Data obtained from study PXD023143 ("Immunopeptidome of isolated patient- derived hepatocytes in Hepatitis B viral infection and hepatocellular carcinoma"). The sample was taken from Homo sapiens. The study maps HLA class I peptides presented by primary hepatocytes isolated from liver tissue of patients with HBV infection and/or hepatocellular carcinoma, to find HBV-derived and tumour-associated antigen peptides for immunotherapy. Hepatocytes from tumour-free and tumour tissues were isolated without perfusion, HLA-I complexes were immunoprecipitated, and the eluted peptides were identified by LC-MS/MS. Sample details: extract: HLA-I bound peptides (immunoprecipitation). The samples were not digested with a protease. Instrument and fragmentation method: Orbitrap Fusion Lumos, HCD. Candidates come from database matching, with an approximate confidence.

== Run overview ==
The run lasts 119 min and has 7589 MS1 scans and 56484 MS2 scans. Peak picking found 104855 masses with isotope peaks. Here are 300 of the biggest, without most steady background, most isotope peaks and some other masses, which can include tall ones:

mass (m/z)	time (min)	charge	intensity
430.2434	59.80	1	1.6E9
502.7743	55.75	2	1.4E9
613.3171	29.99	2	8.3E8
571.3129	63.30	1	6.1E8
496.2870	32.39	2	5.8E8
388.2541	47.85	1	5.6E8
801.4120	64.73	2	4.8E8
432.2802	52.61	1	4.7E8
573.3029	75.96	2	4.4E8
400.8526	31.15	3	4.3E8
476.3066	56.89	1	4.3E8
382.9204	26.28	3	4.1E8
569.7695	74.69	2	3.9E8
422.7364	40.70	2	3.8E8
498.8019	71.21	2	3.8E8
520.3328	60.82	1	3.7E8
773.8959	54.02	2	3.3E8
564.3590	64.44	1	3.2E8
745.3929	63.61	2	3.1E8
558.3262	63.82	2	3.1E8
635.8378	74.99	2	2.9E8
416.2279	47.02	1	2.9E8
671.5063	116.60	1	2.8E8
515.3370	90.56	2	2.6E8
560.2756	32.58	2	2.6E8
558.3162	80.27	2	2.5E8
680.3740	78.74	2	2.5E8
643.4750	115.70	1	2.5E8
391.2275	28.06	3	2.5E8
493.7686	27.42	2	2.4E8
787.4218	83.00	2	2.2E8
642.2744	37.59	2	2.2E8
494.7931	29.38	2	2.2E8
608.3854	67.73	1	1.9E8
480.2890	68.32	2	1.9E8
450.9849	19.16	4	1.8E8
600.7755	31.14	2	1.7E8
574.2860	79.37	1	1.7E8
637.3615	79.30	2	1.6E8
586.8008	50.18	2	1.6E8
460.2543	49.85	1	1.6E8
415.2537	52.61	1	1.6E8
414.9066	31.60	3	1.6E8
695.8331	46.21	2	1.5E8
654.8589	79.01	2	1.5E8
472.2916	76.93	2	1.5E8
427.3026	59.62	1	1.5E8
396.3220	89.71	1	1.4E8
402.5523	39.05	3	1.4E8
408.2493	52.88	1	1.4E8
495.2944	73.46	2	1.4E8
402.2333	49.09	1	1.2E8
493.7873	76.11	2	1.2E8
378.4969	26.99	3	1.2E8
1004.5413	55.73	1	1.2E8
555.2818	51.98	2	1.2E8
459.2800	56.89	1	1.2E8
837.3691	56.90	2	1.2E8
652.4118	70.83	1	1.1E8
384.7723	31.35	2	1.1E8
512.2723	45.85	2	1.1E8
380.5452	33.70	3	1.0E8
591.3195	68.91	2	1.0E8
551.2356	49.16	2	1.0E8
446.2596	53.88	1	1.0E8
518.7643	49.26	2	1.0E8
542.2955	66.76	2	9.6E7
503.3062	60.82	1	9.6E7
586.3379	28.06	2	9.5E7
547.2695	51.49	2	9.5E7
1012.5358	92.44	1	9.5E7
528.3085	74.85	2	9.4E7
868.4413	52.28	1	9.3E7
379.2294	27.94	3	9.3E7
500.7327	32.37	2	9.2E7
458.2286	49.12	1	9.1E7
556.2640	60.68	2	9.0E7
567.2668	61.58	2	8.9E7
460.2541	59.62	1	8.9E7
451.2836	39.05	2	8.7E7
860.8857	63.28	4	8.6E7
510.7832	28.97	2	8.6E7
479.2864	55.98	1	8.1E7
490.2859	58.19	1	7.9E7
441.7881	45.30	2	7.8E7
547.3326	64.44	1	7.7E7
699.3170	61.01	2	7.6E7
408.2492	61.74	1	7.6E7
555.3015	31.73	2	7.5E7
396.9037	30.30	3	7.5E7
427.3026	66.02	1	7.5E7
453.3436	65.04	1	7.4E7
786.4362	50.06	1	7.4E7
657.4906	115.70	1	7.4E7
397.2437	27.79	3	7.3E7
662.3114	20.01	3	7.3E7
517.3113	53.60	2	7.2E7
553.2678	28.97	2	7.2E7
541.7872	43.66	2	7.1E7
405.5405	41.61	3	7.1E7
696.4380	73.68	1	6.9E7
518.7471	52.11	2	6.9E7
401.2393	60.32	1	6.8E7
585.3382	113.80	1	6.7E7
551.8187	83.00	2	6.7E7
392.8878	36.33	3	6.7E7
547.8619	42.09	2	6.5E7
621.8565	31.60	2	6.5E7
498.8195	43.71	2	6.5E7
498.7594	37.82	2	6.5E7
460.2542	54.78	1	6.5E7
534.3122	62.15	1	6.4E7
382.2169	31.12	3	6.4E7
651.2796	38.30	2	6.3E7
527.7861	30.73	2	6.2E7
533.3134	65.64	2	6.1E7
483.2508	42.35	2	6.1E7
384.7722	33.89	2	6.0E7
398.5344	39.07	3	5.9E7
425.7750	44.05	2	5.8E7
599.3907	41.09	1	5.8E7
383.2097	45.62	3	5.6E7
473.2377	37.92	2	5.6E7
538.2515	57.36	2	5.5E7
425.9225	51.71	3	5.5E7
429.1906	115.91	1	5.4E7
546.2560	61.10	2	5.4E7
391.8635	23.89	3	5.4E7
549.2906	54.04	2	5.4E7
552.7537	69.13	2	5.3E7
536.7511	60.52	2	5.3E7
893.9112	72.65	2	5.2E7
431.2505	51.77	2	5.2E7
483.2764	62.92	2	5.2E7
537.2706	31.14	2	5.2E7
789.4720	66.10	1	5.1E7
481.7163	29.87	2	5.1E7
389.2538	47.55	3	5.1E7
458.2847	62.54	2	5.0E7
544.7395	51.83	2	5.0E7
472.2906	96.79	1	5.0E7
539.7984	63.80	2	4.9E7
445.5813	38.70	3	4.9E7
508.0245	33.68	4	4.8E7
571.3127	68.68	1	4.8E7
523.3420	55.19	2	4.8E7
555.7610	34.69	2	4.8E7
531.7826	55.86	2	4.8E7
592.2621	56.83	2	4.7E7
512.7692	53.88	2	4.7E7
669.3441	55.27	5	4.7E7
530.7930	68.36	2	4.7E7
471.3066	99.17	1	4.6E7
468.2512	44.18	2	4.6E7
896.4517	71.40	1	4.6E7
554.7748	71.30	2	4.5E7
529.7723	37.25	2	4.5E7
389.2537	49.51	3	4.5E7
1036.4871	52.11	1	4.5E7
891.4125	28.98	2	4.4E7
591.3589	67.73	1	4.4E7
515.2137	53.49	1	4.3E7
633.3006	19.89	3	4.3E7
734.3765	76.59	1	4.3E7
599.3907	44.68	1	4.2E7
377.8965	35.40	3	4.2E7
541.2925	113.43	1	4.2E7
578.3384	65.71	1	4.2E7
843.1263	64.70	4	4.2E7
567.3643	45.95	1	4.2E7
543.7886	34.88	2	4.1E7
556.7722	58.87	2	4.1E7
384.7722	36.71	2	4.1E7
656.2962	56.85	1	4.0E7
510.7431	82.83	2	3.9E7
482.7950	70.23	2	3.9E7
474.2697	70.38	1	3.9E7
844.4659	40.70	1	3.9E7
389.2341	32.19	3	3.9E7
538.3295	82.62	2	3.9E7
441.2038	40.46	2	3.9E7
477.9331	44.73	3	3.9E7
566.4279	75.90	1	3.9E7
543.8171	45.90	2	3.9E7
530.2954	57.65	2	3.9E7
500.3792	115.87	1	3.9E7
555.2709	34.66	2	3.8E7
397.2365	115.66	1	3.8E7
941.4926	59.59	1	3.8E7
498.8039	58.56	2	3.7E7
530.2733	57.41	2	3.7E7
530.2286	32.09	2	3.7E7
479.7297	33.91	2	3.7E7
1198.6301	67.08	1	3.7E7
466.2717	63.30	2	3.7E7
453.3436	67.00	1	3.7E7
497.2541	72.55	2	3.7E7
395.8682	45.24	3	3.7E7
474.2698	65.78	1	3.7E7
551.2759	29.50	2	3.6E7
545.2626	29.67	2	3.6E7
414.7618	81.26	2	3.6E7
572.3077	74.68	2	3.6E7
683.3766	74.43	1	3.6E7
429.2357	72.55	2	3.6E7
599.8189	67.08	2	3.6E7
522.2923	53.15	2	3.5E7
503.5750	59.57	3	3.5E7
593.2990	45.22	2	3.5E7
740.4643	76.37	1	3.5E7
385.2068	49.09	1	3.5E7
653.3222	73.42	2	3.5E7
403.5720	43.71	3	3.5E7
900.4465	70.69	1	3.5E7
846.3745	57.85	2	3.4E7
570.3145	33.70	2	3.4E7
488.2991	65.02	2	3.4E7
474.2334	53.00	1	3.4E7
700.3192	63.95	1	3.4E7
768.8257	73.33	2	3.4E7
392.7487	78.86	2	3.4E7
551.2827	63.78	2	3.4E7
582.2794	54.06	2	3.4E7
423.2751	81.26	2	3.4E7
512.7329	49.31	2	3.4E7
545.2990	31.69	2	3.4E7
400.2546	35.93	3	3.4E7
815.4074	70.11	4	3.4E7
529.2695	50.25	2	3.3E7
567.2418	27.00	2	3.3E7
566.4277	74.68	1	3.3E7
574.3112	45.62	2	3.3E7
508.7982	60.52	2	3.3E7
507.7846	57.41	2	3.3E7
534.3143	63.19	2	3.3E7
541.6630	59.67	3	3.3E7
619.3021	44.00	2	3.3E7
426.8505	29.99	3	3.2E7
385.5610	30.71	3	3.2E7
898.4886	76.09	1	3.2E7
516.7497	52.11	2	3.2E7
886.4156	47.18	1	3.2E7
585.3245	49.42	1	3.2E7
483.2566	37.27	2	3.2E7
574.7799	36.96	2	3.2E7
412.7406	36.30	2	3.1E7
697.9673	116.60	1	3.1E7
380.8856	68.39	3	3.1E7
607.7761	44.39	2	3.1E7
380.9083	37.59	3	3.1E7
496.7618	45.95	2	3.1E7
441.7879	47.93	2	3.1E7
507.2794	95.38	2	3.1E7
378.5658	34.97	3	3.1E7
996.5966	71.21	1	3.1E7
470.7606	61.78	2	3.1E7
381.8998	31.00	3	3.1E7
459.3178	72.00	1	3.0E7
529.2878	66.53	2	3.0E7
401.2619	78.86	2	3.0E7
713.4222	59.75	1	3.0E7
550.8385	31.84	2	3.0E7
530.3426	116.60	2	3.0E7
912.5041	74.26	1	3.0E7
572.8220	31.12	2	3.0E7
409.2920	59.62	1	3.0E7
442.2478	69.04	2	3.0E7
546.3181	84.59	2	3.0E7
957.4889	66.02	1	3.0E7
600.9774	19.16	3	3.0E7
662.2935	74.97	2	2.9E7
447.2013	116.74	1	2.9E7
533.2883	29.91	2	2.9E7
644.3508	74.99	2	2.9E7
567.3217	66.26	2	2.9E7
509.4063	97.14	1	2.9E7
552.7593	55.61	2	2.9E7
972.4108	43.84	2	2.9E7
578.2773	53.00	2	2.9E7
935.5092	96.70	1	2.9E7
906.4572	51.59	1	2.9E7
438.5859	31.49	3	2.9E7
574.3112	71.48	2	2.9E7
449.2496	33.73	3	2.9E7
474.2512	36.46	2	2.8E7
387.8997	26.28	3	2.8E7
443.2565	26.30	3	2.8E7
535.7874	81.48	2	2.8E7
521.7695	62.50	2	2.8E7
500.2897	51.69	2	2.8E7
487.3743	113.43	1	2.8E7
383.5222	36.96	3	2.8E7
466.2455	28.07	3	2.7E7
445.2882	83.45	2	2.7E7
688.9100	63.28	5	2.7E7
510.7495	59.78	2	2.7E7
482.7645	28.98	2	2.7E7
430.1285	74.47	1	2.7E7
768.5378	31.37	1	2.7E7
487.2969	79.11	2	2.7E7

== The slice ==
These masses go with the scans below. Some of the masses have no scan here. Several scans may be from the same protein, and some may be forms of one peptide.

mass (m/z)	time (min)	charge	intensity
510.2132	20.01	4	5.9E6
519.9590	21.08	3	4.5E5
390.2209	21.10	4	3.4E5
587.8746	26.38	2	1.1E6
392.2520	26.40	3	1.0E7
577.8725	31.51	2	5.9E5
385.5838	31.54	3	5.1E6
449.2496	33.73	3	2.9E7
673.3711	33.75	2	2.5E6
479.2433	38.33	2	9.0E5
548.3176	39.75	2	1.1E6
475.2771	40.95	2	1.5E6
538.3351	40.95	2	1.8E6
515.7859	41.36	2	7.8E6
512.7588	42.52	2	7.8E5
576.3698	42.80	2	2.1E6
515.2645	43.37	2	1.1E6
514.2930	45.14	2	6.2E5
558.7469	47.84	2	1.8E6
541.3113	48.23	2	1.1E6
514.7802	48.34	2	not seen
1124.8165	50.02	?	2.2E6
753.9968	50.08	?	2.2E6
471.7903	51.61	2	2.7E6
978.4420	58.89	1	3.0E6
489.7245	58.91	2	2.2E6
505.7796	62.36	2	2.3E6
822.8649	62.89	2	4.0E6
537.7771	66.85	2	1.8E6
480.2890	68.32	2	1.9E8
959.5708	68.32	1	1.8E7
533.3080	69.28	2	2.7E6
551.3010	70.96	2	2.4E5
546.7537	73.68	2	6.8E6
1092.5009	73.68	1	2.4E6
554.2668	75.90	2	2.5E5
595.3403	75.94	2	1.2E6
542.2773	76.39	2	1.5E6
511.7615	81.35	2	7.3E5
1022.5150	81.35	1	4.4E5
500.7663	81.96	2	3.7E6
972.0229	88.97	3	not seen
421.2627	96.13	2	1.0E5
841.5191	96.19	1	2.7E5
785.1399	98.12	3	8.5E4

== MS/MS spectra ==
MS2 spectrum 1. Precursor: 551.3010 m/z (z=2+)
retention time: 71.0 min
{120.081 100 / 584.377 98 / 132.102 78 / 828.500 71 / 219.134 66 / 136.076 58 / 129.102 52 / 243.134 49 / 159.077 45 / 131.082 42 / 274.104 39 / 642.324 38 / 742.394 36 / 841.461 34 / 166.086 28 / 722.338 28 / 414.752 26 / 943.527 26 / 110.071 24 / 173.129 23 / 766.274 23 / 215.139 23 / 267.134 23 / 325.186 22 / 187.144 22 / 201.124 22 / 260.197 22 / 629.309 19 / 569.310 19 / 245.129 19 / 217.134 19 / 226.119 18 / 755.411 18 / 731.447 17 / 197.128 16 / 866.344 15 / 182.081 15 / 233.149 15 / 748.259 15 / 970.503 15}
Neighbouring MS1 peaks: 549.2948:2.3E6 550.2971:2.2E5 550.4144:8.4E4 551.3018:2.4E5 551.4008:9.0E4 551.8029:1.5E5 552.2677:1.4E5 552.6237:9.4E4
Top hit: SADPFPQVKL
ID confidence: near certain
Interpreted peaks: 120.08 = F immonium, 131.08 = a2, 132.10 = y1, 159.08 = b2, 217.13 = internal-PF-CO, 226.12 = internal-PQ, 245.13 = internal-PF, 260.20 = y2, 274.10 = b3, 325.19 = internal-PQV, 414.75 = y7^2+, 569.31 = internal-PFPQV, 584.38 = y5, 731.45 = y6, 828.50 = y7, 943.53 = y8, 970.50 = b9

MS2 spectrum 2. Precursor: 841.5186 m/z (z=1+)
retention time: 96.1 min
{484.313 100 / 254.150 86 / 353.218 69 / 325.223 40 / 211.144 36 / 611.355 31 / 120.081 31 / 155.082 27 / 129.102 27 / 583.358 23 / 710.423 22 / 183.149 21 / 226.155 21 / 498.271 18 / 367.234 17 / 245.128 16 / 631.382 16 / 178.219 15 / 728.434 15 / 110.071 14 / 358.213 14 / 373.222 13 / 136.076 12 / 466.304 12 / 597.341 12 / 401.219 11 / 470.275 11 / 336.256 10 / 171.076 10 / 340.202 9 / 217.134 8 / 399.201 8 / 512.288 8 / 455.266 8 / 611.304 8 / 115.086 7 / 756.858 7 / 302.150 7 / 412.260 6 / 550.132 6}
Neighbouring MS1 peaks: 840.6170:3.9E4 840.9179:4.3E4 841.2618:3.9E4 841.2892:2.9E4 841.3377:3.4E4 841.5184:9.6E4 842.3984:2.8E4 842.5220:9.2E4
Top hit: LPFPGVVL
ID confidence: near certain
Interpreted peaks: 120.08 = F immonium, 183.15 = a2, 211.14 = b2, 254.15 = internal-PGV, 302.15 = internal-FPG, 353.22 = internal-PGVV, 358.21 = b3, 399.20 = internal-PFPG, 401.22 = internal-FPGV, 455.27 = b4, 484.31 = y5, 498.27 = internal-PFPGV, 512.29 = b5, 583.36 = a6, 597.34 = internal-PFPGVV, 611.36 = b6, 631.38 = y6, 710.42 = b7, 728.43 = y7

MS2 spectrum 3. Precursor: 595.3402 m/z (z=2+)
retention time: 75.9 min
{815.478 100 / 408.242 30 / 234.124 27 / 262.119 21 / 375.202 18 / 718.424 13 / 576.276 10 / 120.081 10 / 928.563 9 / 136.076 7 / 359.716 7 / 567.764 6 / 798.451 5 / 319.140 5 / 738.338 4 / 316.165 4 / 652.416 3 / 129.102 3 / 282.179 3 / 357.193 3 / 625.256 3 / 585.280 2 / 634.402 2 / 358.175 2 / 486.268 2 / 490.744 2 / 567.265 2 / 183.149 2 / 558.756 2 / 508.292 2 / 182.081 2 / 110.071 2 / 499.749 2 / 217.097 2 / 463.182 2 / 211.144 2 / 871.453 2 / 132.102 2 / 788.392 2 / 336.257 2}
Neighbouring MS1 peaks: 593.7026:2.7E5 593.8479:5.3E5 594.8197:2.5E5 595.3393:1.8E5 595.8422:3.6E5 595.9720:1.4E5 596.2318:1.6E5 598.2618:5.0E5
Top hit: NFIPPIVARY
ID confidence: near certain
Interpreted peaks: 120.08 = F immonium, 136.08 = Y immonium, 182.08 = y1, 183.15 = internal-IP-CO, 211.14 = internal-IP, 234.12 = a2, 262.12 = b2, 357.19 = b3-H2O, 358.18 = b3-NH3, 359.72 = y6^2+, 375.20 = b3, 408.24 = y7^2+, 508.29 = y4, 634.40 = internal-PPIVAR, 718.42 = y6, 798.45 = y7-NH3, 815.48 = y7, 928.56 = y8

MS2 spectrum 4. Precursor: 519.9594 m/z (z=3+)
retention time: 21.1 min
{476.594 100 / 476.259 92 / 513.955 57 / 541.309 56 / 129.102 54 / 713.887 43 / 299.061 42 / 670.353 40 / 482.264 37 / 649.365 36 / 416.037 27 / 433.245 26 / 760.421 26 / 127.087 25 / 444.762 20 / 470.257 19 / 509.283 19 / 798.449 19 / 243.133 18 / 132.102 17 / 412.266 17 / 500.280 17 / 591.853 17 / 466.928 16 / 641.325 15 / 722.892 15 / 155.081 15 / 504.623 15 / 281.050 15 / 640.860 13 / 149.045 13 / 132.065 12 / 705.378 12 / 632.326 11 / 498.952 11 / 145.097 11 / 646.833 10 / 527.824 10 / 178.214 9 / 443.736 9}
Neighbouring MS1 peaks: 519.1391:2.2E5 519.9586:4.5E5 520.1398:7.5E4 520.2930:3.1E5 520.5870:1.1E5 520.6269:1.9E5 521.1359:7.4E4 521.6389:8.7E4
Top hit: RIAAEEKKKQDEL
ID confidence: near certain
Interpreted peaks: 127.09 = b2-NH3^2+, 132.10 = y1, 243.13 = y2-H2O, 412.27 = b4, 444.76 = y7^2+, 500.28 = y8-H2O^2+, 509.28 = y8^2+, 513.96 = prec-H2O^3+, 527.82 = b9^2+, 541.31 = b5, 591.85 = b10^2+, 632.33 = y5, 649.37 = b11^2+, 670.35 = b6, 705.38 = b12-NH3^2+, 713.89 = b12^2+, 760.42 = y6, 798.45 = b7

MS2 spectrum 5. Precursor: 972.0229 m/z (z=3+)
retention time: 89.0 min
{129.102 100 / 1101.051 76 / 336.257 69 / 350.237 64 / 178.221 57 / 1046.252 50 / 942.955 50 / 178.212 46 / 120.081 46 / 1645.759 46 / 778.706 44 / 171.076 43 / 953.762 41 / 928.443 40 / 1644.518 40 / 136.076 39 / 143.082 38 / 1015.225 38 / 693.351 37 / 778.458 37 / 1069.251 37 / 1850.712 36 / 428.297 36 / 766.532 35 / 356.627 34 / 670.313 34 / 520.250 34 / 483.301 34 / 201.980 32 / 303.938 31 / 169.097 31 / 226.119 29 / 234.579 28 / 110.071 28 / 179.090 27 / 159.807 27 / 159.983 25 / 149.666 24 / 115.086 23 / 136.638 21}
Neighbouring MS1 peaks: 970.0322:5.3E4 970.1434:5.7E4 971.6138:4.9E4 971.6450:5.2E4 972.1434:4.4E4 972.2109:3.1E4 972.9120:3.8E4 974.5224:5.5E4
Top hit: no confident match

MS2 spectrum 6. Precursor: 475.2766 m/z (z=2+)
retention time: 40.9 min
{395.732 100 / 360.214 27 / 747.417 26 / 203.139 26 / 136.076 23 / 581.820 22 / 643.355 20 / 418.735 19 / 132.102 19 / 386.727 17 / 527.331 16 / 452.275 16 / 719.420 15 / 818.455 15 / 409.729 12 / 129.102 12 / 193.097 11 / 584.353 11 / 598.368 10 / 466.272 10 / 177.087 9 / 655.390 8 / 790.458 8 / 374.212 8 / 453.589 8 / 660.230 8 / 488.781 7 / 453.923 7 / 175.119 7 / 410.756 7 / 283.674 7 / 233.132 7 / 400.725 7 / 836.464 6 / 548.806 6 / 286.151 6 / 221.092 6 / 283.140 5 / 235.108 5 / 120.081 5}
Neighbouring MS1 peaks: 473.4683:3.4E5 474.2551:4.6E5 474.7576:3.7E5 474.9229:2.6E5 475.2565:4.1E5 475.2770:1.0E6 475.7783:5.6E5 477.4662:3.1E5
Top hit: ERIKGYAL
ID confidence: near certain
Interpreted peaks: 132.10 = y1, 136.08 = Y immonium, 203.14 = y2, 283.67 = b5-H2O^2+, 286.15 = b2, 374.21 = b6^2+, 400.73 = b7-H2O^2+, 409.73 = b7^2+, 410.76 = y7^2+, 466.27 = prec-H2O^2+, 527.33 = b4, 584.35 = b5, 719.42 = a6, 747.42 = b6, 790.46 = a7, 818.46 = b7

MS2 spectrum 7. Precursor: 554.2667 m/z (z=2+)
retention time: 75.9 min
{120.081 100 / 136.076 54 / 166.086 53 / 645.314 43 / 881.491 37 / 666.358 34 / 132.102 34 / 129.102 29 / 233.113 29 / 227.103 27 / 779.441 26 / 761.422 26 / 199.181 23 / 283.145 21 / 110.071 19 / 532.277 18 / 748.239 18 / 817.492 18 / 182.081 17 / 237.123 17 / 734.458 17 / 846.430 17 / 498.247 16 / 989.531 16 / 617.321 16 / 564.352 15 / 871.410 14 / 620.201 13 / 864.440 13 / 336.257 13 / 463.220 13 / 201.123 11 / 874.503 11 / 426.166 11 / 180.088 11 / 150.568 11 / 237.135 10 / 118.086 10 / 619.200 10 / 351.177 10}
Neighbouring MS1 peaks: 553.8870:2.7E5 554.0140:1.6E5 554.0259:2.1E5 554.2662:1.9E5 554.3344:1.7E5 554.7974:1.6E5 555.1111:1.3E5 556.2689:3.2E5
Top hit: VHNFFPEAF
ID confidence: near certain
Interpreted peaks: 110.07 = H immonium, 120.08 = F immonium, 166.09 = y1, 237.12 = y2, 237.14 = b2, 351.18 = b3, 463.22 = y4, 498.25 = b4, 617.32 = a5, 645.31 = b5, 871.41 = b7

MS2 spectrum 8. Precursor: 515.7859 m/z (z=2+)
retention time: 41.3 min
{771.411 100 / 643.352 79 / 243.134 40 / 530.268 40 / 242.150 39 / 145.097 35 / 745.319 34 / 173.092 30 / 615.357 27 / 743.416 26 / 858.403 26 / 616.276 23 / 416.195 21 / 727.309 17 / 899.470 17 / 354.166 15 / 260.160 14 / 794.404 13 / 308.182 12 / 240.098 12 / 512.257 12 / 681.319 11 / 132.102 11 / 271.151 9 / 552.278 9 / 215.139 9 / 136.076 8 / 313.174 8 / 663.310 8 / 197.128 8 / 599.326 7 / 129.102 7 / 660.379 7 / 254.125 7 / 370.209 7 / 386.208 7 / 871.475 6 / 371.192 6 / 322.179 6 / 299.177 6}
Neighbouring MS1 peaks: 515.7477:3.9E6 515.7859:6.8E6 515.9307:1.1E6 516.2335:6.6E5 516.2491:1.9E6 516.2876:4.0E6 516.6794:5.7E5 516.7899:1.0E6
Top hit: NRTGTLQQL
ID confidence: near certain
Interpreted peaks: 132.10 = y1, 197.13 = internal-TL-H2O, 215.14 = internal-TL, 242.15 = y2-H2O, 243.13 = y2-NH3, 254.13 = b2-NH3, 260.16 = y2, 271.15 = b2, 313.17 = b6-H2O^2+, 322.18 = b6^2+, 370.21 = y3-H2O, 371.19 = y3-NH3, 386.21 = b7^2+, 512.26 = b5-H2O, 530.27 = b5, 615.36 = a6, 643.35 = b6, 743.42 = a7, 771.41 = b7, 871.48 = a8, 899.47 = b8

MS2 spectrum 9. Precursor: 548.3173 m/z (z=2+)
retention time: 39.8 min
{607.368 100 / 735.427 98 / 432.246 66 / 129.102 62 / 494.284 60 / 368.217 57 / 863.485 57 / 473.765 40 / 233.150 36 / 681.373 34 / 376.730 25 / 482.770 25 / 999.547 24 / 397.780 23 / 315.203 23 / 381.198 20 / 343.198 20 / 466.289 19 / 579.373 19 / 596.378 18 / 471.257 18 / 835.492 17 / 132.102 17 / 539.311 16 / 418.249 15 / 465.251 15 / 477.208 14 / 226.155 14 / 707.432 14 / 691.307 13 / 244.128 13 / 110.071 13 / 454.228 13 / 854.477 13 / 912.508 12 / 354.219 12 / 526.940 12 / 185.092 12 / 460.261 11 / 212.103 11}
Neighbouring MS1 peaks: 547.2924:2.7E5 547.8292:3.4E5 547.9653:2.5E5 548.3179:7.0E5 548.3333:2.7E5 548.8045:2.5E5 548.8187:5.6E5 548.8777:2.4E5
Top hit: SRHILQQTL
ID confidence: near certain
Interpreted peaks: 110.07 = H immonium, 132.10 = y1, 233.15 = y2, 343.20 = y3-H2O, 368.22 = b6^2+, 381.20 = b3, 432.25 = b7^2+, 466.29 = a4, 471.26 = y4-H2O, 473.77 = b8-H2O^2+, 482.77 = b8^2+, 494.28 = b4, 539.31 = prec-H2O^2+, 579.37 = a5, 607.37 = b5, 707.43 = a6, 735.43 = b6, 835.49 = a7, 863.49 = b7

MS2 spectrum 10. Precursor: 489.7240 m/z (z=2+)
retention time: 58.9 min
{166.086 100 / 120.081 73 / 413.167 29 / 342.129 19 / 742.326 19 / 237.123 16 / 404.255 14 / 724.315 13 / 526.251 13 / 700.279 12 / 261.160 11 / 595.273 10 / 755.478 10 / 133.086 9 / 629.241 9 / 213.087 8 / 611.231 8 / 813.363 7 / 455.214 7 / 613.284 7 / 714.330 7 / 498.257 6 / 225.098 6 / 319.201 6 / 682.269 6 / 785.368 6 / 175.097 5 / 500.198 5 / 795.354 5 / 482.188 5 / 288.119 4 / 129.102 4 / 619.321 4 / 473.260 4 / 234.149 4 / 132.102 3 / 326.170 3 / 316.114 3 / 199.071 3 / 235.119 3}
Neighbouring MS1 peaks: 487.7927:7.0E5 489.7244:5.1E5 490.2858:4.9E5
Top hit: LPDEASEAF
ID confidence: near certain
Interpreted peaks: 120.08 = F immonium, 166.09 = y1, 213.09 = internal-PD, 237.12 = y2, 288.12 = internal-EAS, 316.11 = internal-DEA, 326.17 = b3, 342.13 = internal-PDE, 413.17 = internal-PDEA, 455.21 = b4, 498.26 = a5, 500.20 = internal-PDEAS, 526.25 = b5, 595.27 = b6-H2O, 613.28 = b6, 629.24 = internal-PDEASE, 714.33 = a7, 724.32 = b7-H2O, 742.33 = b7, 785.37 = a8, 795.35 = b8-H2O, 813.36 = b8

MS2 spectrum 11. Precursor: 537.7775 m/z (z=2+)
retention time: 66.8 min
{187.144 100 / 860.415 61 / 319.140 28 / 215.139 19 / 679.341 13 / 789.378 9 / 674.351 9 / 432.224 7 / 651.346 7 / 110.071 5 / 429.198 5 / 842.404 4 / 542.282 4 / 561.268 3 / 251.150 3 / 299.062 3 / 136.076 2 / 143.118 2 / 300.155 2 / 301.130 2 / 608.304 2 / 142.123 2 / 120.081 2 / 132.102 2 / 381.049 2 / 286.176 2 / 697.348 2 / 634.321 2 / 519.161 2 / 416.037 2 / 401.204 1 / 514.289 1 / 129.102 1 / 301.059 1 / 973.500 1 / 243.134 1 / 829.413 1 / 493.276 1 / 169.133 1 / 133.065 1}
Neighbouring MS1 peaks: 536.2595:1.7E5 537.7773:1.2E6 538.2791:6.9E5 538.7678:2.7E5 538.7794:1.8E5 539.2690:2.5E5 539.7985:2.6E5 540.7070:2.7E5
Top hit: TIADLELHY
ID confidence: near certain
Interpreted peaks: 110.07 = H immonium, 136.08 = Y immonium, 187.14 = a2, 215.14 = b2, 243.13 = internal-LE, 251.15 = internal-LH, 286.18 = b3, 300.16 = internal-IAD, 301.13 = y2-H2O, 319.14 = y2, 401.20 = b4, 429.20 = internal-ADLE, 432.22 = y3, 493.28 = internal-LELH, 514.29 = b5, 561.27 = y4, 674.35 = y5, 789.38 = y6, 842.40 = y7-H2O, 860.42 = y7, 973.50 = y8

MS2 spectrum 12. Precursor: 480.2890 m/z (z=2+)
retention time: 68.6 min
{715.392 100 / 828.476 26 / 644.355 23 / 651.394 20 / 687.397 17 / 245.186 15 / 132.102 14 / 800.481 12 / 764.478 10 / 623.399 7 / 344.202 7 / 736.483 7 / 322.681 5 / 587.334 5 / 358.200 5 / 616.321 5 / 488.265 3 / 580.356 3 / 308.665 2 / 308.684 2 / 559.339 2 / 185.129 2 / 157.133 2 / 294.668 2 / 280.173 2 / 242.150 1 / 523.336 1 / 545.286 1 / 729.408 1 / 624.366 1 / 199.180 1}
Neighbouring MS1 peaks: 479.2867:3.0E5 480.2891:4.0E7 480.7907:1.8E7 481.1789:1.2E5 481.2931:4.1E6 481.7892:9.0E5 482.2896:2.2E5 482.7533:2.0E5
Top hit: M(ox)RLAVGALL
ID confidence: near certain
Interpreted peaks: 132.10 = y1, 157.13 = internal-LA-CO, 185.13 = internal-LA, 242.15 = internal-GAL, 245.19 = y2, 322.68 = b6^2+, 358.20 = b7^2+, 488.27 = b4, 523.34 = b5-CH4SO, 559.34 = a5, 580.36 = b6-CH4SO, 587.33 = b5, 644.36 = b6, 651.39 = b7-CH4SO, 687.40 = a7, 715.39 = b7, 764.48 = b8-CH4SO, 800.48 = a8, 828.48 = b8

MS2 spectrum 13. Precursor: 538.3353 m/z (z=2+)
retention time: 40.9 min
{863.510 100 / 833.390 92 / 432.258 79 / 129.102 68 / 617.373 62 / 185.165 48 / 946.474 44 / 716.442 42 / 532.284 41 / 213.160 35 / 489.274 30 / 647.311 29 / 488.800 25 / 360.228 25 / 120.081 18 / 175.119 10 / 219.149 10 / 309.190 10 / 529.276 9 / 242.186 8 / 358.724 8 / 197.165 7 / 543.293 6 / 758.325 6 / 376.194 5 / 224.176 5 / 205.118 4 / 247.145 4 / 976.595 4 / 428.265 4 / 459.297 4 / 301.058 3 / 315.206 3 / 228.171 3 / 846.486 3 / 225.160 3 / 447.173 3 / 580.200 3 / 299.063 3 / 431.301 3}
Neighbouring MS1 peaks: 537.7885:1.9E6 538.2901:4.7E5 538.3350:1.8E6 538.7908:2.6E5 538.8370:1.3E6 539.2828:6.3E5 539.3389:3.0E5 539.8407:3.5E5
Top hit: VIFVKSVQR
ID confidence: near certain
Interpreted peaks: 120.08 = F immonium, 175.12 = y1, 185.17 = a2, 213.16 = b2, 219.15 = internal-FV-CO, 228.17 = internal-VK, 247.15 = internal-FV, 309.19 = y5^2+, 358.72 = y6^2+, 360.23 = b3, 431.30 = a4, 432.26 = y7^2+, 459.30 = b4, 488.80 = y8^2+, 489.27 = y4, 617.37 = y5, 716.44 = y6, 846.49 = y7-NH3, 863.51 = y7, 976.60 = y8
Another precursor seems to contribute: KLWDGVSNR (2+, m/z 537.79): 242.19 = b2, 376.19 = y3, 428.27 = b3, 532.28 = y5, 543.29 = b4, 647.31 = y6, 833.39 = y7, 946.47 = y8

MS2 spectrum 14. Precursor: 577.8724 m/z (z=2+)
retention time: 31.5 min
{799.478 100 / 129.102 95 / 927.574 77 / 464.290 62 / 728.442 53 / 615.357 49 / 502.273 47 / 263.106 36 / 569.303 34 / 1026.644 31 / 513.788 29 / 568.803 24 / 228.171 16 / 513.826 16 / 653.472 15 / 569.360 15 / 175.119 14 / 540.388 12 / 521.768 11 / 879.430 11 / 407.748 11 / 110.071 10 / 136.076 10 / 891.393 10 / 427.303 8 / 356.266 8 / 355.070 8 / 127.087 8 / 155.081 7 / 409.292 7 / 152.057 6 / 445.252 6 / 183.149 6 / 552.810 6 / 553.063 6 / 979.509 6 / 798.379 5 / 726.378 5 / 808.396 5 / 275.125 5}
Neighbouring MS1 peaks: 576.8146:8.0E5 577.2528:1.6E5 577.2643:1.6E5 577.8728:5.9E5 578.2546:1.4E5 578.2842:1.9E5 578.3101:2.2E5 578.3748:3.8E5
Top hit: KVKALLGGNVR
ID confidence: near certain
Interpreted peaks: 175.12 = y1, 228.17 = b2, 356.27 = b3, 409.29 = b4-H2O, 427.30 = b4, 445.25 = y4, 464.29 = y9^2+, 502.27 = y5, 513.83 = y10^2+, 540.39 = b5, 569.36 = prec-NH3^2+, 615.36 = y6, 653.47 = b6, 728.44 = y7, 799.48 = y8, 927.57 = y9, 1026.64 = y10

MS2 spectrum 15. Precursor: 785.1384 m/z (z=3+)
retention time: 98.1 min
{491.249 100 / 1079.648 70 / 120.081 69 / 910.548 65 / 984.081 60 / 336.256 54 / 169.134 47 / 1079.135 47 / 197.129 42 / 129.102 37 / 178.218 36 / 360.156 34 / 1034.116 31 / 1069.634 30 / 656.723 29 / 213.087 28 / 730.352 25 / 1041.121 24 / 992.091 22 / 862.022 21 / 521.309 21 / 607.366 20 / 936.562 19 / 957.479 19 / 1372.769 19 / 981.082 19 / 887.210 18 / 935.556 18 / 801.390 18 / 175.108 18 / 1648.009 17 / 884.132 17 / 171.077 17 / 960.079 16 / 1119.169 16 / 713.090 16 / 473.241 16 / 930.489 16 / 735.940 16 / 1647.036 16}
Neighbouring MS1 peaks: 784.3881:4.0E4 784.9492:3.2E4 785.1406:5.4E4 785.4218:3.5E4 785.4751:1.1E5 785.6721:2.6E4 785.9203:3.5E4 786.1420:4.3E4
Top hit: VPPVQVSPLIKLGRYSALFLGV
ID confidence: very likely
Interpreted peaks: 120.08 = F immonium, 169.13 = a2, 175.11 = y2, 197.13 = b2, 521.31 = b5, 960.08 = b18^2+, 981.08 = y18^2+, 1079.14 = y20^2+, 1648.01 = b15

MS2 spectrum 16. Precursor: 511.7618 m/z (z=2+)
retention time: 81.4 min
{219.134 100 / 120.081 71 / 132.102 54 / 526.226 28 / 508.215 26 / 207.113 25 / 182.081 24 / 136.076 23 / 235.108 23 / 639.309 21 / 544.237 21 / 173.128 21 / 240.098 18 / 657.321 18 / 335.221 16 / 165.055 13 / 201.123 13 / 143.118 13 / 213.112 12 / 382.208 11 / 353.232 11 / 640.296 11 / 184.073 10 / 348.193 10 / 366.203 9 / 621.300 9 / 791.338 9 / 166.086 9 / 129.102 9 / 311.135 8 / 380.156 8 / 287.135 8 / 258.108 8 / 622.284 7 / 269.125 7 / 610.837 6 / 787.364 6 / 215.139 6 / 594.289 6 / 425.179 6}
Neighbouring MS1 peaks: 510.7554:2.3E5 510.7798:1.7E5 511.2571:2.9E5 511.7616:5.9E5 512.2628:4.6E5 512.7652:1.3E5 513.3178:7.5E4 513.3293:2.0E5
Top hit: EQANTIFSL
ID confidence: near certain
Interpreted peaks: 120.08 = F immonium, 132.10 = y1, 201.12 = y2-H2O, 207.11 = internal-FS-CO, 215.14 = internal-TI, 219.13 = y2, 235.11 = internal-FS, 240.10 = b2-H2O, 258.11 = b2, 269.13 = internal-ANT-H2O, 287.14 = internal-ANT, 311.14 = b3-H2O, 348.19 = y3-H2O, 366.20 = y3, 425.18 = b4-H2O, 526.23 = b5-H2O, 544.24 = b5, 639.31 = b6-H2O, 640.30 = b6-NH3, 657.32 = b6, 787.36 = b7-NH3

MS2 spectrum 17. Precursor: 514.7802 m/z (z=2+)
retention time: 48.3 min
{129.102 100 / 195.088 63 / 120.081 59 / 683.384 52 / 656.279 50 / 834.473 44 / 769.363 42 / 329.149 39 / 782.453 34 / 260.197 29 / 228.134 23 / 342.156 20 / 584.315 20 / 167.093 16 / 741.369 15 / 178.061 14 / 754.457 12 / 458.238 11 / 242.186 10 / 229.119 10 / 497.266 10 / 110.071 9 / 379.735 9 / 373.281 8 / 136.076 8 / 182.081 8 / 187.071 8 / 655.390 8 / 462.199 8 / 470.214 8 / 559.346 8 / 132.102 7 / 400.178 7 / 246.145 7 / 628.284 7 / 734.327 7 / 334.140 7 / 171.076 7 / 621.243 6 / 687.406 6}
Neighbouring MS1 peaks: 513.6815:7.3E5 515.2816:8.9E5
Top hit: GHFQGEIKL
ID confidence: near certain
Interpreted peaks: 110.07 = H immonium, 120.08 = F immonium, 132.10 = y1, 167.09 = a2, 187.07 = internal-GE, 195.09 = b2, 242.19 = y2-H2O, 260.20 = y2, 342.16 = b3, 373.28 = y3, 462.20 = internal-FQGE, 470.21 = b4, 559.35 = y5, 628.28 = a6, 656.28 = b6, 687.41 = y6, 741.37 = a7, 769.36 = b7, 834.47 = y7

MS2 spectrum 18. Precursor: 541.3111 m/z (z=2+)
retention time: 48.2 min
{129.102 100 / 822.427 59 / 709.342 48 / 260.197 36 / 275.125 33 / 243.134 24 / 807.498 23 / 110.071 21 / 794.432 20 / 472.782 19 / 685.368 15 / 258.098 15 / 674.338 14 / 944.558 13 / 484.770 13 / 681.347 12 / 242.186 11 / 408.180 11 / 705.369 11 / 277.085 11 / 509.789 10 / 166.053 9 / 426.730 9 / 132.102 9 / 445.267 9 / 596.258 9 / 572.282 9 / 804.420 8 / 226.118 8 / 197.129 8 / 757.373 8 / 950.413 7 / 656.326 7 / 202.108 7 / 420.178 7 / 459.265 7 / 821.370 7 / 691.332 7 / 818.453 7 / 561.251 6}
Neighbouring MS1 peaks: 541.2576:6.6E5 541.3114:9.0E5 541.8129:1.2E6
Top hit: HHYTGLLKL
ID confidence: near certain
Interpreted peaks: 110.07 = H immonium, 132.10 = y1, 242.19 = y2-H2O, 260.20 = y2, 275.13 = b2, 420.18 = b3-H2O, 472.78 = y8^2+, 596.26 = b5, 681.35 = a6, 691.33 = b6-H2O, 709.34 = b6, 794.43 = a7, 804.42 = b7-H2O, 807.50 = y7, 822.43 = b7, 944.56 = y8

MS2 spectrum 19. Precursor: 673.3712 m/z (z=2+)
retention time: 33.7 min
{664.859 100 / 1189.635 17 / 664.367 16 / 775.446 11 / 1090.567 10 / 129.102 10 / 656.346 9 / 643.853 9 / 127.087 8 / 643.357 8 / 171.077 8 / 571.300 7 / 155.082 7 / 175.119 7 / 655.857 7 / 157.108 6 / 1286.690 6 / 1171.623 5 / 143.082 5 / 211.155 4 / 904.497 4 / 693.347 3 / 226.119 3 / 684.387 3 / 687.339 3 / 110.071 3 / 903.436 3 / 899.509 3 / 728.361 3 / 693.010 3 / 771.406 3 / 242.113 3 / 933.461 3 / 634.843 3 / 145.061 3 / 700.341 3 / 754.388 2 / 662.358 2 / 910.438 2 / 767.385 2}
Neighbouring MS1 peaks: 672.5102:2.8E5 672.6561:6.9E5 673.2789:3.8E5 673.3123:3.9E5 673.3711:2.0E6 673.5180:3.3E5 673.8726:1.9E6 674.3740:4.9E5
Top hit: RVWELSKANSR
ID confidence: near certain
Interpreted peaks: 157.11 = y1-H2O, 175.12 = y1, 571.30 = b4, 662.36 = y6, 664.37 = prec-H2O^2+, 664.86 = prec-NH3^2+, 684.39 = b5, 754.39 = b6-NH3, 771.41 = b6, 775.45 = y7, 899.51 = b7, 904.50 = y8, 1090.57 = y9, 1171.62 = b10, 1189.64 = y10

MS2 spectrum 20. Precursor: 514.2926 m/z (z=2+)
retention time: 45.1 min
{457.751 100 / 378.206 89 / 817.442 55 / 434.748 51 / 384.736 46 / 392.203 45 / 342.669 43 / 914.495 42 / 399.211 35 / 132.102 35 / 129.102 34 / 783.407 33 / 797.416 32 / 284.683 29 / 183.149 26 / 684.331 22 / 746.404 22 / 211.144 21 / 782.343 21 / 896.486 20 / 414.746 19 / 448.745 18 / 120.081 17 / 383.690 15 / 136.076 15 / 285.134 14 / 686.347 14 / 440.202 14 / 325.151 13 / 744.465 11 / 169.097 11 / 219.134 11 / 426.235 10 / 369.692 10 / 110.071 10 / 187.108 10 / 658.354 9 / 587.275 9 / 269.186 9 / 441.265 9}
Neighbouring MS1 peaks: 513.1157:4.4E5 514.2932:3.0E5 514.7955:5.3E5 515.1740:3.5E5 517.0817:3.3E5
Top hit: LPASKANDVL
ID confidence: near certain
Interpreted peaks: 132.10 = y1, 183.15 = a2, 211.14 = b2, 399.21 = b8^2+, 448.75 = b9^2+, 457.75 = y9^2+, 746.40 = y7, 797.42 = b8, 817.44 = y8, 896.49 = b9, 914.50 = y9

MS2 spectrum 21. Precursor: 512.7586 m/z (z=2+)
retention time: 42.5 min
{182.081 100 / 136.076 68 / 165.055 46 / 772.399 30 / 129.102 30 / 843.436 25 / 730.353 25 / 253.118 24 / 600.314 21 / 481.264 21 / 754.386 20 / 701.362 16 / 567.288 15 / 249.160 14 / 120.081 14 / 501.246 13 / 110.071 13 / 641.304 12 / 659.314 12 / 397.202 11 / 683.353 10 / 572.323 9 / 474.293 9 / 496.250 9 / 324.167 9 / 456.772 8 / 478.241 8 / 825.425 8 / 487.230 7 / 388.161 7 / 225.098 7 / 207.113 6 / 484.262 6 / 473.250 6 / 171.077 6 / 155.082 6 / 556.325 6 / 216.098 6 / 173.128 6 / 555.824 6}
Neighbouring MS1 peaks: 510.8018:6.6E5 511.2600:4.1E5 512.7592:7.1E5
Top hit: IYSHVTAAY
ID confidence: near certain
Interpreted peaks: 110.07 = H immonium, 136.08 = Y immonium, 182.08 = y1, 225.10 = internal-SH, 249.16 = a2, 253.12 = y2, 324.17 = internal-SHV, 388.16 = internal-YSH, 473.25 = a4, 487.23 = internal-YSHV, 501.25 = b4, 572.32 = a5, 600.31 = b5, 683.35 = b6-H2O, 701.36 = b6, 730.35 = y7-H2O, 754.39 = b7-H2O, 772.40 = b7, 825.43 = b8-H2O, 843.44 = b8

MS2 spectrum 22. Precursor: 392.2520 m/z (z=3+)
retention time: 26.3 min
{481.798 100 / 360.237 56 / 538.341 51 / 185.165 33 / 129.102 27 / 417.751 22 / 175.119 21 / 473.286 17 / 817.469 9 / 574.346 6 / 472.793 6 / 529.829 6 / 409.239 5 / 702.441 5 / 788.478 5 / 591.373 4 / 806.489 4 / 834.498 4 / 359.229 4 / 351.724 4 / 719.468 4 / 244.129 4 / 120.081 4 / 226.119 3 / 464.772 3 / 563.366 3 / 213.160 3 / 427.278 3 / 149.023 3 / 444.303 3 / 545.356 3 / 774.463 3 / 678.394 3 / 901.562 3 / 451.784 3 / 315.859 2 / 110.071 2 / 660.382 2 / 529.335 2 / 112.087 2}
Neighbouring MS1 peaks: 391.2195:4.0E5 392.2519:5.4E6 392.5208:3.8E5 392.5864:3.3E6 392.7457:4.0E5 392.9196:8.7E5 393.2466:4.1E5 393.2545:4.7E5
Top hit: VIKDKFIRR
ID confidence: near certain
Interpreted peaks: 112.09 = R-NH3 immonium, 120.08 = F immonium, 175.12 = y1, 185.17 = a2, 213.16 = b2, 244.13 = internal-KD, 351.72 = y5-NH3^2+, 359.23 = y8^3+, 360.24 = y5^2+, 409.24 = y6-NH3^2+, 417.75 = y6^2+, 427.28 = y3-NH3, 444.30 = y3, 472.79 = y7-H2O^2+, 473.29 = y7-NH3^2+, 481.80 = y7^2+, 529.34 = y8-H2O^2+, 529.83 = y8-NH3^2+, 538.34 = y8^2+, 545.36 = internal-KFIR, 574.35 = y4-NH3, 591.37 = y4, 702.44 = y5-NH3, 719.47 = y5, 817.47 = y6-NH3, 834.50 = y6

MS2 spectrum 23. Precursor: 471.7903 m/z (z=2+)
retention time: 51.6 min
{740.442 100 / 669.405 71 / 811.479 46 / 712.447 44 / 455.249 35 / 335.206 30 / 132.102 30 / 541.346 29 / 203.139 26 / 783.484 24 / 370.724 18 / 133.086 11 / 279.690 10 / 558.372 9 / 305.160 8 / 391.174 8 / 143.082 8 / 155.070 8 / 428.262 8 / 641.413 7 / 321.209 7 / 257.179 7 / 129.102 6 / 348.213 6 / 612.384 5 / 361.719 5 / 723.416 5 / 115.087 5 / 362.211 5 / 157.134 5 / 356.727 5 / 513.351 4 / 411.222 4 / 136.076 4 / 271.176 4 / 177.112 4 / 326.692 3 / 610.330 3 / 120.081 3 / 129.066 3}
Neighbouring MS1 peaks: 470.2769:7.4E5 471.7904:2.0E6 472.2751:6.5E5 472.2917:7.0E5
Top hit: VRATLQAAL
ID confidence: near certain
Interpreted peaks: 115.09 = internal-AA-CO, 132.10 = y1, 143.08 = internal-AA, 203.14 = y2, 271.18 = b5^2+, 326.69 = b6-NH3^2+, 335.21 = b6^2+, 361.72 = b7-H2O^2+, 362.21 = b7-NH3^2+, 370.72 = b7^2+, 428.26 = b4, 513.35 = a5, 541.35 = b5, 641.41 = a6, 669.41 = b6, 712.45 = a7, 723.42 = b7-NH3, 740.44 = b7, 783.48 = a8, 811.48 = b8

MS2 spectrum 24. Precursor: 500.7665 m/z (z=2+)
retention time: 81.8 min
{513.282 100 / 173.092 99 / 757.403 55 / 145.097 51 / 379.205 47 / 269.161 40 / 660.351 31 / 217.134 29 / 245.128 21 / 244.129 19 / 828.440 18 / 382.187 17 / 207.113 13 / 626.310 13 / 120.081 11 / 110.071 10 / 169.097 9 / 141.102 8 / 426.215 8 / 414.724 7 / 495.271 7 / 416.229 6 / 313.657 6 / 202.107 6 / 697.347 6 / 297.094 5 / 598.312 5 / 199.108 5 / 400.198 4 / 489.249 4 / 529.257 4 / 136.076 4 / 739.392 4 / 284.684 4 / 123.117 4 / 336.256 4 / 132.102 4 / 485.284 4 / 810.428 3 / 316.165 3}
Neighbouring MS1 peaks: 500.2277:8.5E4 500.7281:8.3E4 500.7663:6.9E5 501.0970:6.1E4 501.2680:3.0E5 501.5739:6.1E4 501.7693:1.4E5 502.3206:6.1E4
Top hit: TAAPFPFHL
ID confidence: near certain
Interpreted peaks: 110.07 = H immonium, 120.08 = F immonium, 132.10 = y1, 141.10 = internal-AP-CO, 145.10 = a2, 169.10 = internal-AP, 173.09 = b2, 217.13 = internal-PF-CO, 244.13 = b3, 245.13 = internal-PF, 269.16 = y2, 316.17 = internal-APF, 379.21 = y6^2+, 382.19 = internal-PFH, 414.72 = y7^2+, 416.23 = y3, 426.22 = b8-H2O^2+, 489.25 = internal-PFPF, 495.27 = y4-H2O, 513.28 = y4, 529.26 = internal-FPFH, 626.31 = internal-PFPFH, 660.35 = y5, 757.40 = y6, 828.44 = y7

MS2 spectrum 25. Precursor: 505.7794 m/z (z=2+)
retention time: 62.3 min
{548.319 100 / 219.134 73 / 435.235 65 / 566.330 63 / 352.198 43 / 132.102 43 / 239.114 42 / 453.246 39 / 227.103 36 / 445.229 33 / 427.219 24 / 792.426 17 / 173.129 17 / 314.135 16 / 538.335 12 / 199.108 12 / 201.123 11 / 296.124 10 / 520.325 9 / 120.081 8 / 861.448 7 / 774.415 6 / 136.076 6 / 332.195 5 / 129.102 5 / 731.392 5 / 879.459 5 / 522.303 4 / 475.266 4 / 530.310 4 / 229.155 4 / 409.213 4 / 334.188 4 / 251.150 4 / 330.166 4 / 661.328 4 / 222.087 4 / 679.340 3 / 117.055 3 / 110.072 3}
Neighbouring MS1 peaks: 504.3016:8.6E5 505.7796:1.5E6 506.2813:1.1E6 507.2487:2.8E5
Top hit: THITIPESL
ID confidence: near certain
Interpreted peaks: 110.07 = H immonium, 132.10 = y1, 199.11 = internal-PE-CO, 201.12 = y2-H2O, 219.13 = y2, 227.10 = internal-PE, 239.11 = b2, 251.15 = internal-HI, 296.12 = internal-PES-H2O, 314.14 = internal-PES, 330.17 = y3-H2O, 332.20 = b6^2+, 334.19 = b3-H2O, 352.20 = b3, 427.22 = y4-H2O, 435.24 = b4-H2O, 445.23 = y4, 453.25 = b4, 538.34 = a5, 548.32 = b5-H2O, 566.33 = b5, 774.42 = b7-H2O, 792.43 = b7, 861.45 = b8-H2O, 879.46 = b8

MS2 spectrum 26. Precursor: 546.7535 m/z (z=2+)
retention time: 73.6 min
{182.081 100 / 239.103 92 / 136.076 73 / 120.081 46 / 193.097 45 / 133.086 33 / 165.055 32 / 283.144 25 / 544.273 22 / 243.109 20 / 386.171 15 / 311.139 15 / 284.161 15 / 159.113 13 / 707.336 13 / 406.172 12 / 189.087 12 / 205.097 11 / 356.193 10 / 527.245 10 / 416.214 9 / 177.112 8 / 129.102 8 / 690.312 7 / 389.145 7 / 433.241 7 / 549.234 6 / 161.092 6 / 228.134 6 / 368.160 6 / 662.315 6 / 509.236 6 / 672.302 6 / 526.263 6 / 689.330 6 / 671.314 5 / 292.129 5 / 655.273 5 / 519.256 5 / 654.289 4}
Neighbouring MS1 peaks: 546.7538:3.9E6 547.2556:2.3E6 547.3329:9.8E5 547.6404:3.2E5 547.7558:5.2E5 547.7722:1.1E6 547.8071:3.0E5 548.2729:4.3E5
Top hit: STLNQYFGY
ID confidence: near certain
Interpreted peaks: 120.08 = F immonium, 136.08 = Y immonium, 161.09 = a2, 182.08 = y1, 189.09 = b2, 205.10 = internal-FG, 228.13 = internal-LN, 239.10 = y2, 243.11 = internal-NQ, 283.14 = internal-YF-CO, 284.16 = b3-H2O, 292.13 = internal-QY, 311.14 = internal-YF, 356.19 = internal-LNQ, 368.16 = y3-H2O, 386.17 = y3, 406.17 = internal-NQY, 416.21 = b4, 519.26 = internal-LNQY, 526.26 = b5-H2O, 527.25 = b5-NH3, 544.27 = b5, 549.23 = y4, 689.33 = b6-H2O, 690.31 = b6-NH3, 707.34 = b6

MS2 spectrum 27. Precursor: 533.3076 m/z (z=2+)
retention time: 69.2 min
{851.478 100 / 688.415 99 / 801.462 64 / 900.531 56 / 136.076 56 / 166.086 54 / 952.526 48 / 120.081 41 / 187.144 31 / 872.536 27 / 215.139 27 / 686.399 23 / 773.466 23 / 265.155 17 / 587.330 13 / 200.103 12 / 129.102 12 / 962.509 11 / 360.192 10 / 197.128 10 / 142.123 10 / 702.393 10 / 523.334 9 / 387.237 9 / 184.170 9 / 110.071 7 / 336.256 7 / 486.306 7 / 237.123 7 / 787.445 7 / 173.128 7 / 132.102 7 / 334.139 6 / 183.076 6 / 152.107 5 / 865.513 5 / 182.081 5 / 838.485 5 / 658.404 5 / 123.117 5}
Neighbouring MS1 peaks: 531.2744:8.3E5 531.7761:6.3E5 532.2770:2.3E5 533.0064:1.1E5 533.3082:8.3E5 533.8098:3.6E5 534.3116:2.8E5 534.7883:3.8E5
Top hit: LTYPRAVVF
ID confidence: near certain
Interpreted peaks: 120.08 = F immonium, 136.08 = Y immonium, 166.09 = y1, 187.14 = a2, 197.13 = b2-H2O, 215.14 = b2, 265.16 = y2, 360.19 = b3-H2O, 523.33 = internal-PRAVV, 688.42 = y6, 702.39 = b6, 773.47 = a7, 801.46 = b7, 851.48 = y7, 872.54 = a8, 900.53 = b8, 952.53 = y8

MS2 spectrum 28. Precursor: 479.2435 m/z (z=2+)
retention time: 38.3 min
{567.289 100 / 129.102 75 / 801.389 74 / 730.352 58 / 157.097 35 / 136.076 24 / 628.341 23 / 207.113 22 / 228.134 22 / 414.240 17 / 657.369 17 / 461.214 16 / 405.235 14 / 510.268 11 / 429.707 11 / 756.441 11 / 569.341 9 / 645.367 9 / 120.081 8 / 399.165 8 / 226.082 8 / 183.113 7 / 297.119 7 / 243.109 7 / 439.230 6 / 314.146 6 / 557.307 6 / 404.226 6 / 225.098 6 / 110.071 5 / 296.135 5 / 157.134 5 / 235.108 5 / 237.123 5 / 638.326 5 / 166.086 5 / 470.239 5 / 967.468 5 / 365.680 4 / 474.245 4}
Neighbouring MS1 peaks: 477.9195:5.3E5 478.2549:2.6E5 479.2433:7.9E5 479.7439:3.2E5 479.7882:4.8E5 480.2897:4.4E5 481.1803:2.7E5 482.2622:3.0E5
Top hit: GVAYGATRY
ID confidence: near certain
Interpreted peaks: 129.10 = a2, 136.08 = Y immonium, 157.10 = b2, 207.11 = internal-AY-CO, 228.13 = b3, 235.11 = internal-AY, 365.68 = y6^2+, 439.23 = y3, 470.24 = prec-H2O^2+, 510.27 = y4, 567.29 = y5, 730.35 = y6, 801.39 = y7

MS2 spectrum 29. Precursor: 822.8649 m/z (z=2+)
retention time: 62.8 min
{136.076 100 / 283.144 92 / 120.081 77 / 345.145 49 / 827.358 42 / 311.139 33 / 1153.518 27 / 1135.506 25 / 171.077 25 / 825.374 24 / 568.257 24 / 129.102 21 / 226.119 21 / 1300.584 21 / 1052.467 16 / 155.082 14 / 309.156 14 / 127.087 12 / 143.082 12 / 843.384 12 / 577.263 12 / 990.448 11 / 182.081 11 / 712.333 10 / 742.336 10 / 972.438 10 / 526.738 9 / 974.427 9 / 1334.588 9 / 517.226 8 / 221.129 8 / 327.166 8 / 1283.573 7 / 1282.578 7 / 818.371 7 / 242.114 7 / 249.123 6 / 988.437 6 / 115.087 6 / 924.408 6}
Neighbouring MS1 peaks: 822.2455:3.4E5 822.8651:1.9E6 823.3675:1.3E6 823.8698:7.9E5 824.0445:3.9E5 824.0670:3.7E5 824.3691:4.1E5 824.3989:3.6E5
Top hit: FYGSKEDPQTFYY
ID confidence: near certain
Interpreted peaks: 120.08 = F immonium, 136.08 = Y immonium, 182.08 = y1, 221.13 = internal-TF-CO, 226.12 = internal-PQ, 249.12 = internal-TF, 283.14 = a2, 309.16 = internal-PQT-H2O, 311.14 = b2, 327.17 = internal-PQT, 345.15 = y2, 526.74 = b9^2+, 568.26 = b10-H2O^2+, 577.26 = b10^2+, 712.33 = b6, 818.37 = y6, 827.36 = b7, 924.41 = b8, 1052.47 = b9, 1135.51 = b10-H2O, 1153.52 = b10, 1282.58 = b11-H2O, 1283.57 = b11-H2O isotope, 1300.58 = b11, 1334.59 = y11

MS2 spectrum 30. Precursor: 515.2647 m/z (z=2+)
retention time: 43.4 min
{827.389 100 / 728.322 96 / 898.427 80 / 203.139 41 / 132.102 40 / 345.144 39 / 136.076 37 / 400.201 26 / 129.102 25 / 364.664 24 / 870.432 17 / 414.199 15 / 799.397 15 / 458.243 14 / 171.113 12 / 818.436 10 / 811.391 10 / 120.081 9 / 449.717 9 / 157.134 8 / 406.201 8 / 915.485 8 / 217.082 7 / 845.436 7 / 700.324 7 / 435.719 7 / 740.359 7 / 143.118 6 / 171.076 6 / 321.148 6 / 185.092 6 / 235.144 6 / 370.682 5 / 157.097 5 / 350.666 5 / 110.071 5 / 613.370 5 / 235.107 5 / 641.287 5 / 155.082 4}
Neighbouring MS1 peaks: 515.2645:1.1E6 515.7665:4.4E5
Top hit: SPEREEVAL
ID confidence: near certain
Interpreted peaks: 132.10 = y1, 143.12 = internal-VA-CO, 157.10 = a2, 171.11 = internal-VA, 185.09 = b2, 203.14 = y2, 364.66 = b6^2+, 414.20 = b7^2+, 449.72 = b8^2+, 641.29 = internal-PEREE, 700.32 = a6, 728.32 = b6, 740.36 = internal-PEREEV, 799.40 = a7, 827.39 = b7, 845.44 = y7, 870.43 = a8, 898.43 = b8

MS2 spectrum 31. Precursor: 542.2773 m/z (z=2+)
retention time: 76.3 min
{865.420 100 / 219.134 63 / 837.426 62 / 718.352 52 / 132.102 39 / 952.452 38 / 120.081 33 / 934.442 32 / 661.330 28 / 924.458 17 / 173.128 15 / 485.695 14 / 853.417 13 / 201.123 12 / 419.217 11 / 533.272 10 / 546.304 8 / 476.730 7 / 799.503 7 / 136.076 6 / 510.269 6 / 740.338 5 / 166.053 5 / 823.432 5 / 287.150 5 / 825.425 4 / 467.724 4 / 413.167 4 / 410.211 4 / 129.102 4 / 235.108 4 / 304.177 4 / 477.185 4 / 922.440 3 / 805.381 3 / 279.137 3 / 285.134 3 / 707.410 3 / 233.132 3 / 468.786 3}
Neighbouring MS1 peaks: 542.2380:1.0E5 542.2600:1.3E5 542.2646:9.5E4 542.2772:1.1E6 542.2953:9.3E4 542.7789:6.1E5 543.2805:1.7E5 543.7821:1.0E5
Top hit: FRIEDGFSL
ID confidence: near certain
Interpreted peaks: 120.08 = F immonium, 132.10 = y1, 201.12 = y2-H2O, 219.13 = y2, 235.11 = internal-FS, 287.15 = b2-NH3, 304.18 = b2, 467.72 = b8-H2O^2+, 476.73 = b8^2+, 533.27 = prec-H2O^2+, 546.30 = b4, 661.33 = b5, 718.35 = b6, 837.43 = a7, 865.42 = b7, 924.46 = a8, 934.44 = b8-H2O, 952.45 = b8

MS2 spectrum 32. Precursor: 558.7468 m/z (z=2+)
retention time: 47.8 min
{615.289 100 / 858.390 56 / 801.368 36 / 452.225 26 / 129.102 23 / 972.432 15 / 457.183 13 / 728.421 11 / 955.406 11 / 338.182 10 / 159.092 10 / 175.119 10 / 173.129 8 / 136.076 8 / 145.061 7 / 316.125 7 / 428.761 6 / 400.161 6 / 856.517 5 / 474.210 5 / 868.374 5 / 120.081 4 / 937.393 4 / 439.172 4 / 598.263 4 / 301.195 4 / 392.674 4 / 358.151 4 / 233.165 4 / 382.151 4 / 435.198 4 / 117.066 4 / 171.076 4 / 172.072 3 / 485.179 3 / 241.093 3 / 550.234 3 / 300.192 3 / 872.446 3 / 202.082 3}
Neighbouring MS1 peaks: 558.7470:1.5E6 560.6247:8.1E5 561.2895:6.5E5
Top hit: GSNGWYNYR
ID confidence: near certain
Interpreted peaks: 117.07 = a2, 136.08 = Y immonium, 145.06 = b2, 159.09 = W immonium, 172.07 = internal-NG, 175.12 = y1, 202.08 = internal-SN, 241.09 = b3-H2O, 316.13 = b4, 338.18 = y2, 358.15 = internal-NGW, 392.67 = y5-NH3^2+, 435.20 = y3-NH3, 452.23 = y3, 485.18 = b5-NH3, 550.23 = prec-NH3^2+, 598.26 = y4-NH3, 615.29 = y4, 801.37 = y5, 858.39 = y6, 955.41 = y7-NH3, 972.43 = y7

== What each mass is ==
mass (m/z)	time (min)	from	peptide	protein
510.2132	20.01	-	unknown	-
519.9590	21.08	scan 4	RIAAEEKKKQDEL	ATP5ME
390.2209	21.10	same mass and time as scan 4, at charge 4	RIAAEEKKKQDEL	ATP5ME
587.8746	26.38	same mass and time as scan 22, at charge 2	VIKDKFIRR	FBH1
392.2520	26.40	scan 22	VIKDKFIRR	FBH1
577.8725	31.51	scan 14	KVKALLGGNVR	ACSL4
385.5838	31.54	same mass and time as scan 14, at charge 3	KVKALLGGNVR	ACSL4
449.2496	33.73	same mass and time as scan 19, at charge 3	RVWELSKANSR	SERPINC1
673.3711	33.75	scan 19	RVWELSKANSR	SERPINC1
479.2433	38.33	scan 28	GVAYGATRY	ATP5ME
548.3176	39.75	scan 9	SRHILQQTL	NAB2
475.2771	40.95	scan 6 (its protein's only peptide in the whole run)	ERIKGYAL	SH2D4A (rests on one peptide)
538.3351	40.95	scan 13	VIFVKSVQR	DDX39B
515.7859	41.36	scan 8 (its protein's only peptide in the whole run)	NRTGTLQQL	CLEC1B (rests on one peptide)
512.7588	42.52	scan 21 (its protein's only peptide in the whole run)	IYSHVTAAY	CYGB (rests on one peptide)
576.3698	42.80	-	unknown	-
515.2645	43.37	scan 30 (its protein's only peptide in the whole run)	SPEREEVAL	MAP2 (rests on one peptide)
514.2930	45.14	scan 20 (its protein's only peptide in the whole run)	LPASKANDVL	PROZ (rests on one peptide)
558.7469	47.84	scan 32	GSNGWYNYR	LGMN
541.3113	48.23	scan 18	HHYTGLLKL	HTT
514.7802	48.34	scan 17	GHFQGEIKL	INPP5D
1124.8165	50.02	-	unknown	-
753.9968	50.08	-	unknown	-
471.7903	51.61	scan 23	VRATLQAAL	ARPC4
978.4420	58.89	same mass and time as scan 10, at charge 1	LPDEASEAF	HTT
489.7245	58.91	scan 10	LPDEASEAF	HTT
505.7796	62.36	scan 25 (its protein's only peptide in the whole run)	THITIPESL	TOLLIP (rests on one peptide)
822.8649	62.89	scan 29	FYGSKEDPQTFYY	TF
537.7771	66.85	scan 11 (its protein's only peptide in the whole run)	TIADLELHY	DSP (rests on one peptide)
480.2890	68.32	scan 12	M(ox)RLAVGALL	TF
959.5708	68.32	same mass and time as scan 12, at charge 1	M(ox)RLAVGALL	TF
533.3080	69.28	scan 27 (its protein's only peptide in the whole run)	LTYPRAVVF	POMT1 (rests on one peptide)
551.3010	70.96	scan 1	SADPFPQVKL	PRKD2 (or a close relative)
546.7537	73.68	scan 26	STLNQYFGY	TF
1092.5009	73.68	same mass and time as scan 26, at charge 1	STLNQYFGY	TF
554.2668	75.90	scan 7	VHNFFPEAF	SMTN
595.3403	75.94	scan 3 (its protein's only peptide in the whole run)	NFIPPIVARY	DCBLD1 (rests on one peptide)
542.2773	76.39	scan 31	FRIEDGFSL	SERPINC1
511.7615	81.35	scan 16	EQANTIFSL	CARD9
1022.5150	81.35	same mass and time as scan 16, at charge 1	EQANTIFSL	CARD9
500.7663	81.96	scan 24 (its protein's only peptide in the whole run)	TAAPFPFHL	TBX2 (rests on one peptide)
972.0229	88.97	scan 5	unknown	-
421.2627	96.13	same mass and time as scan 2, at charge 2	LPFPGVVL	FYB1
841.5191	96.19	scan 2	LPFPGVVL	FYB1
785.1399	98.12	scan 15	VPPVQVSPLIKLGRYSALFLGV	ATP5ME

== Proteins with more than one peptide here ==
- Scans 4, 15 and 28: 3 peptides of ATP synthase F(0) complex subunit e, mitochondrial (ATP5ME, P56385). These scans cover residues 2-30 and 42-54 of its 69 residues.
- Scans 10 and 18: 2 peptides of Huntingtin (HTT, P42858). These scans cover residues 609-617 and 895-903 of its 3142 residues.
- Scans 12, 26 and 29: 3 peptides of Serotransferrin (TF, P02787). These scans cover residues 1-9, 103-115 and 199-207 of its 698 residues.
- Scans 19 and 31: 2 peptides of Antithrombin-III (SERPINC1, P01008). These scans cover residues 79-89 and 355-363 of its 464 residues.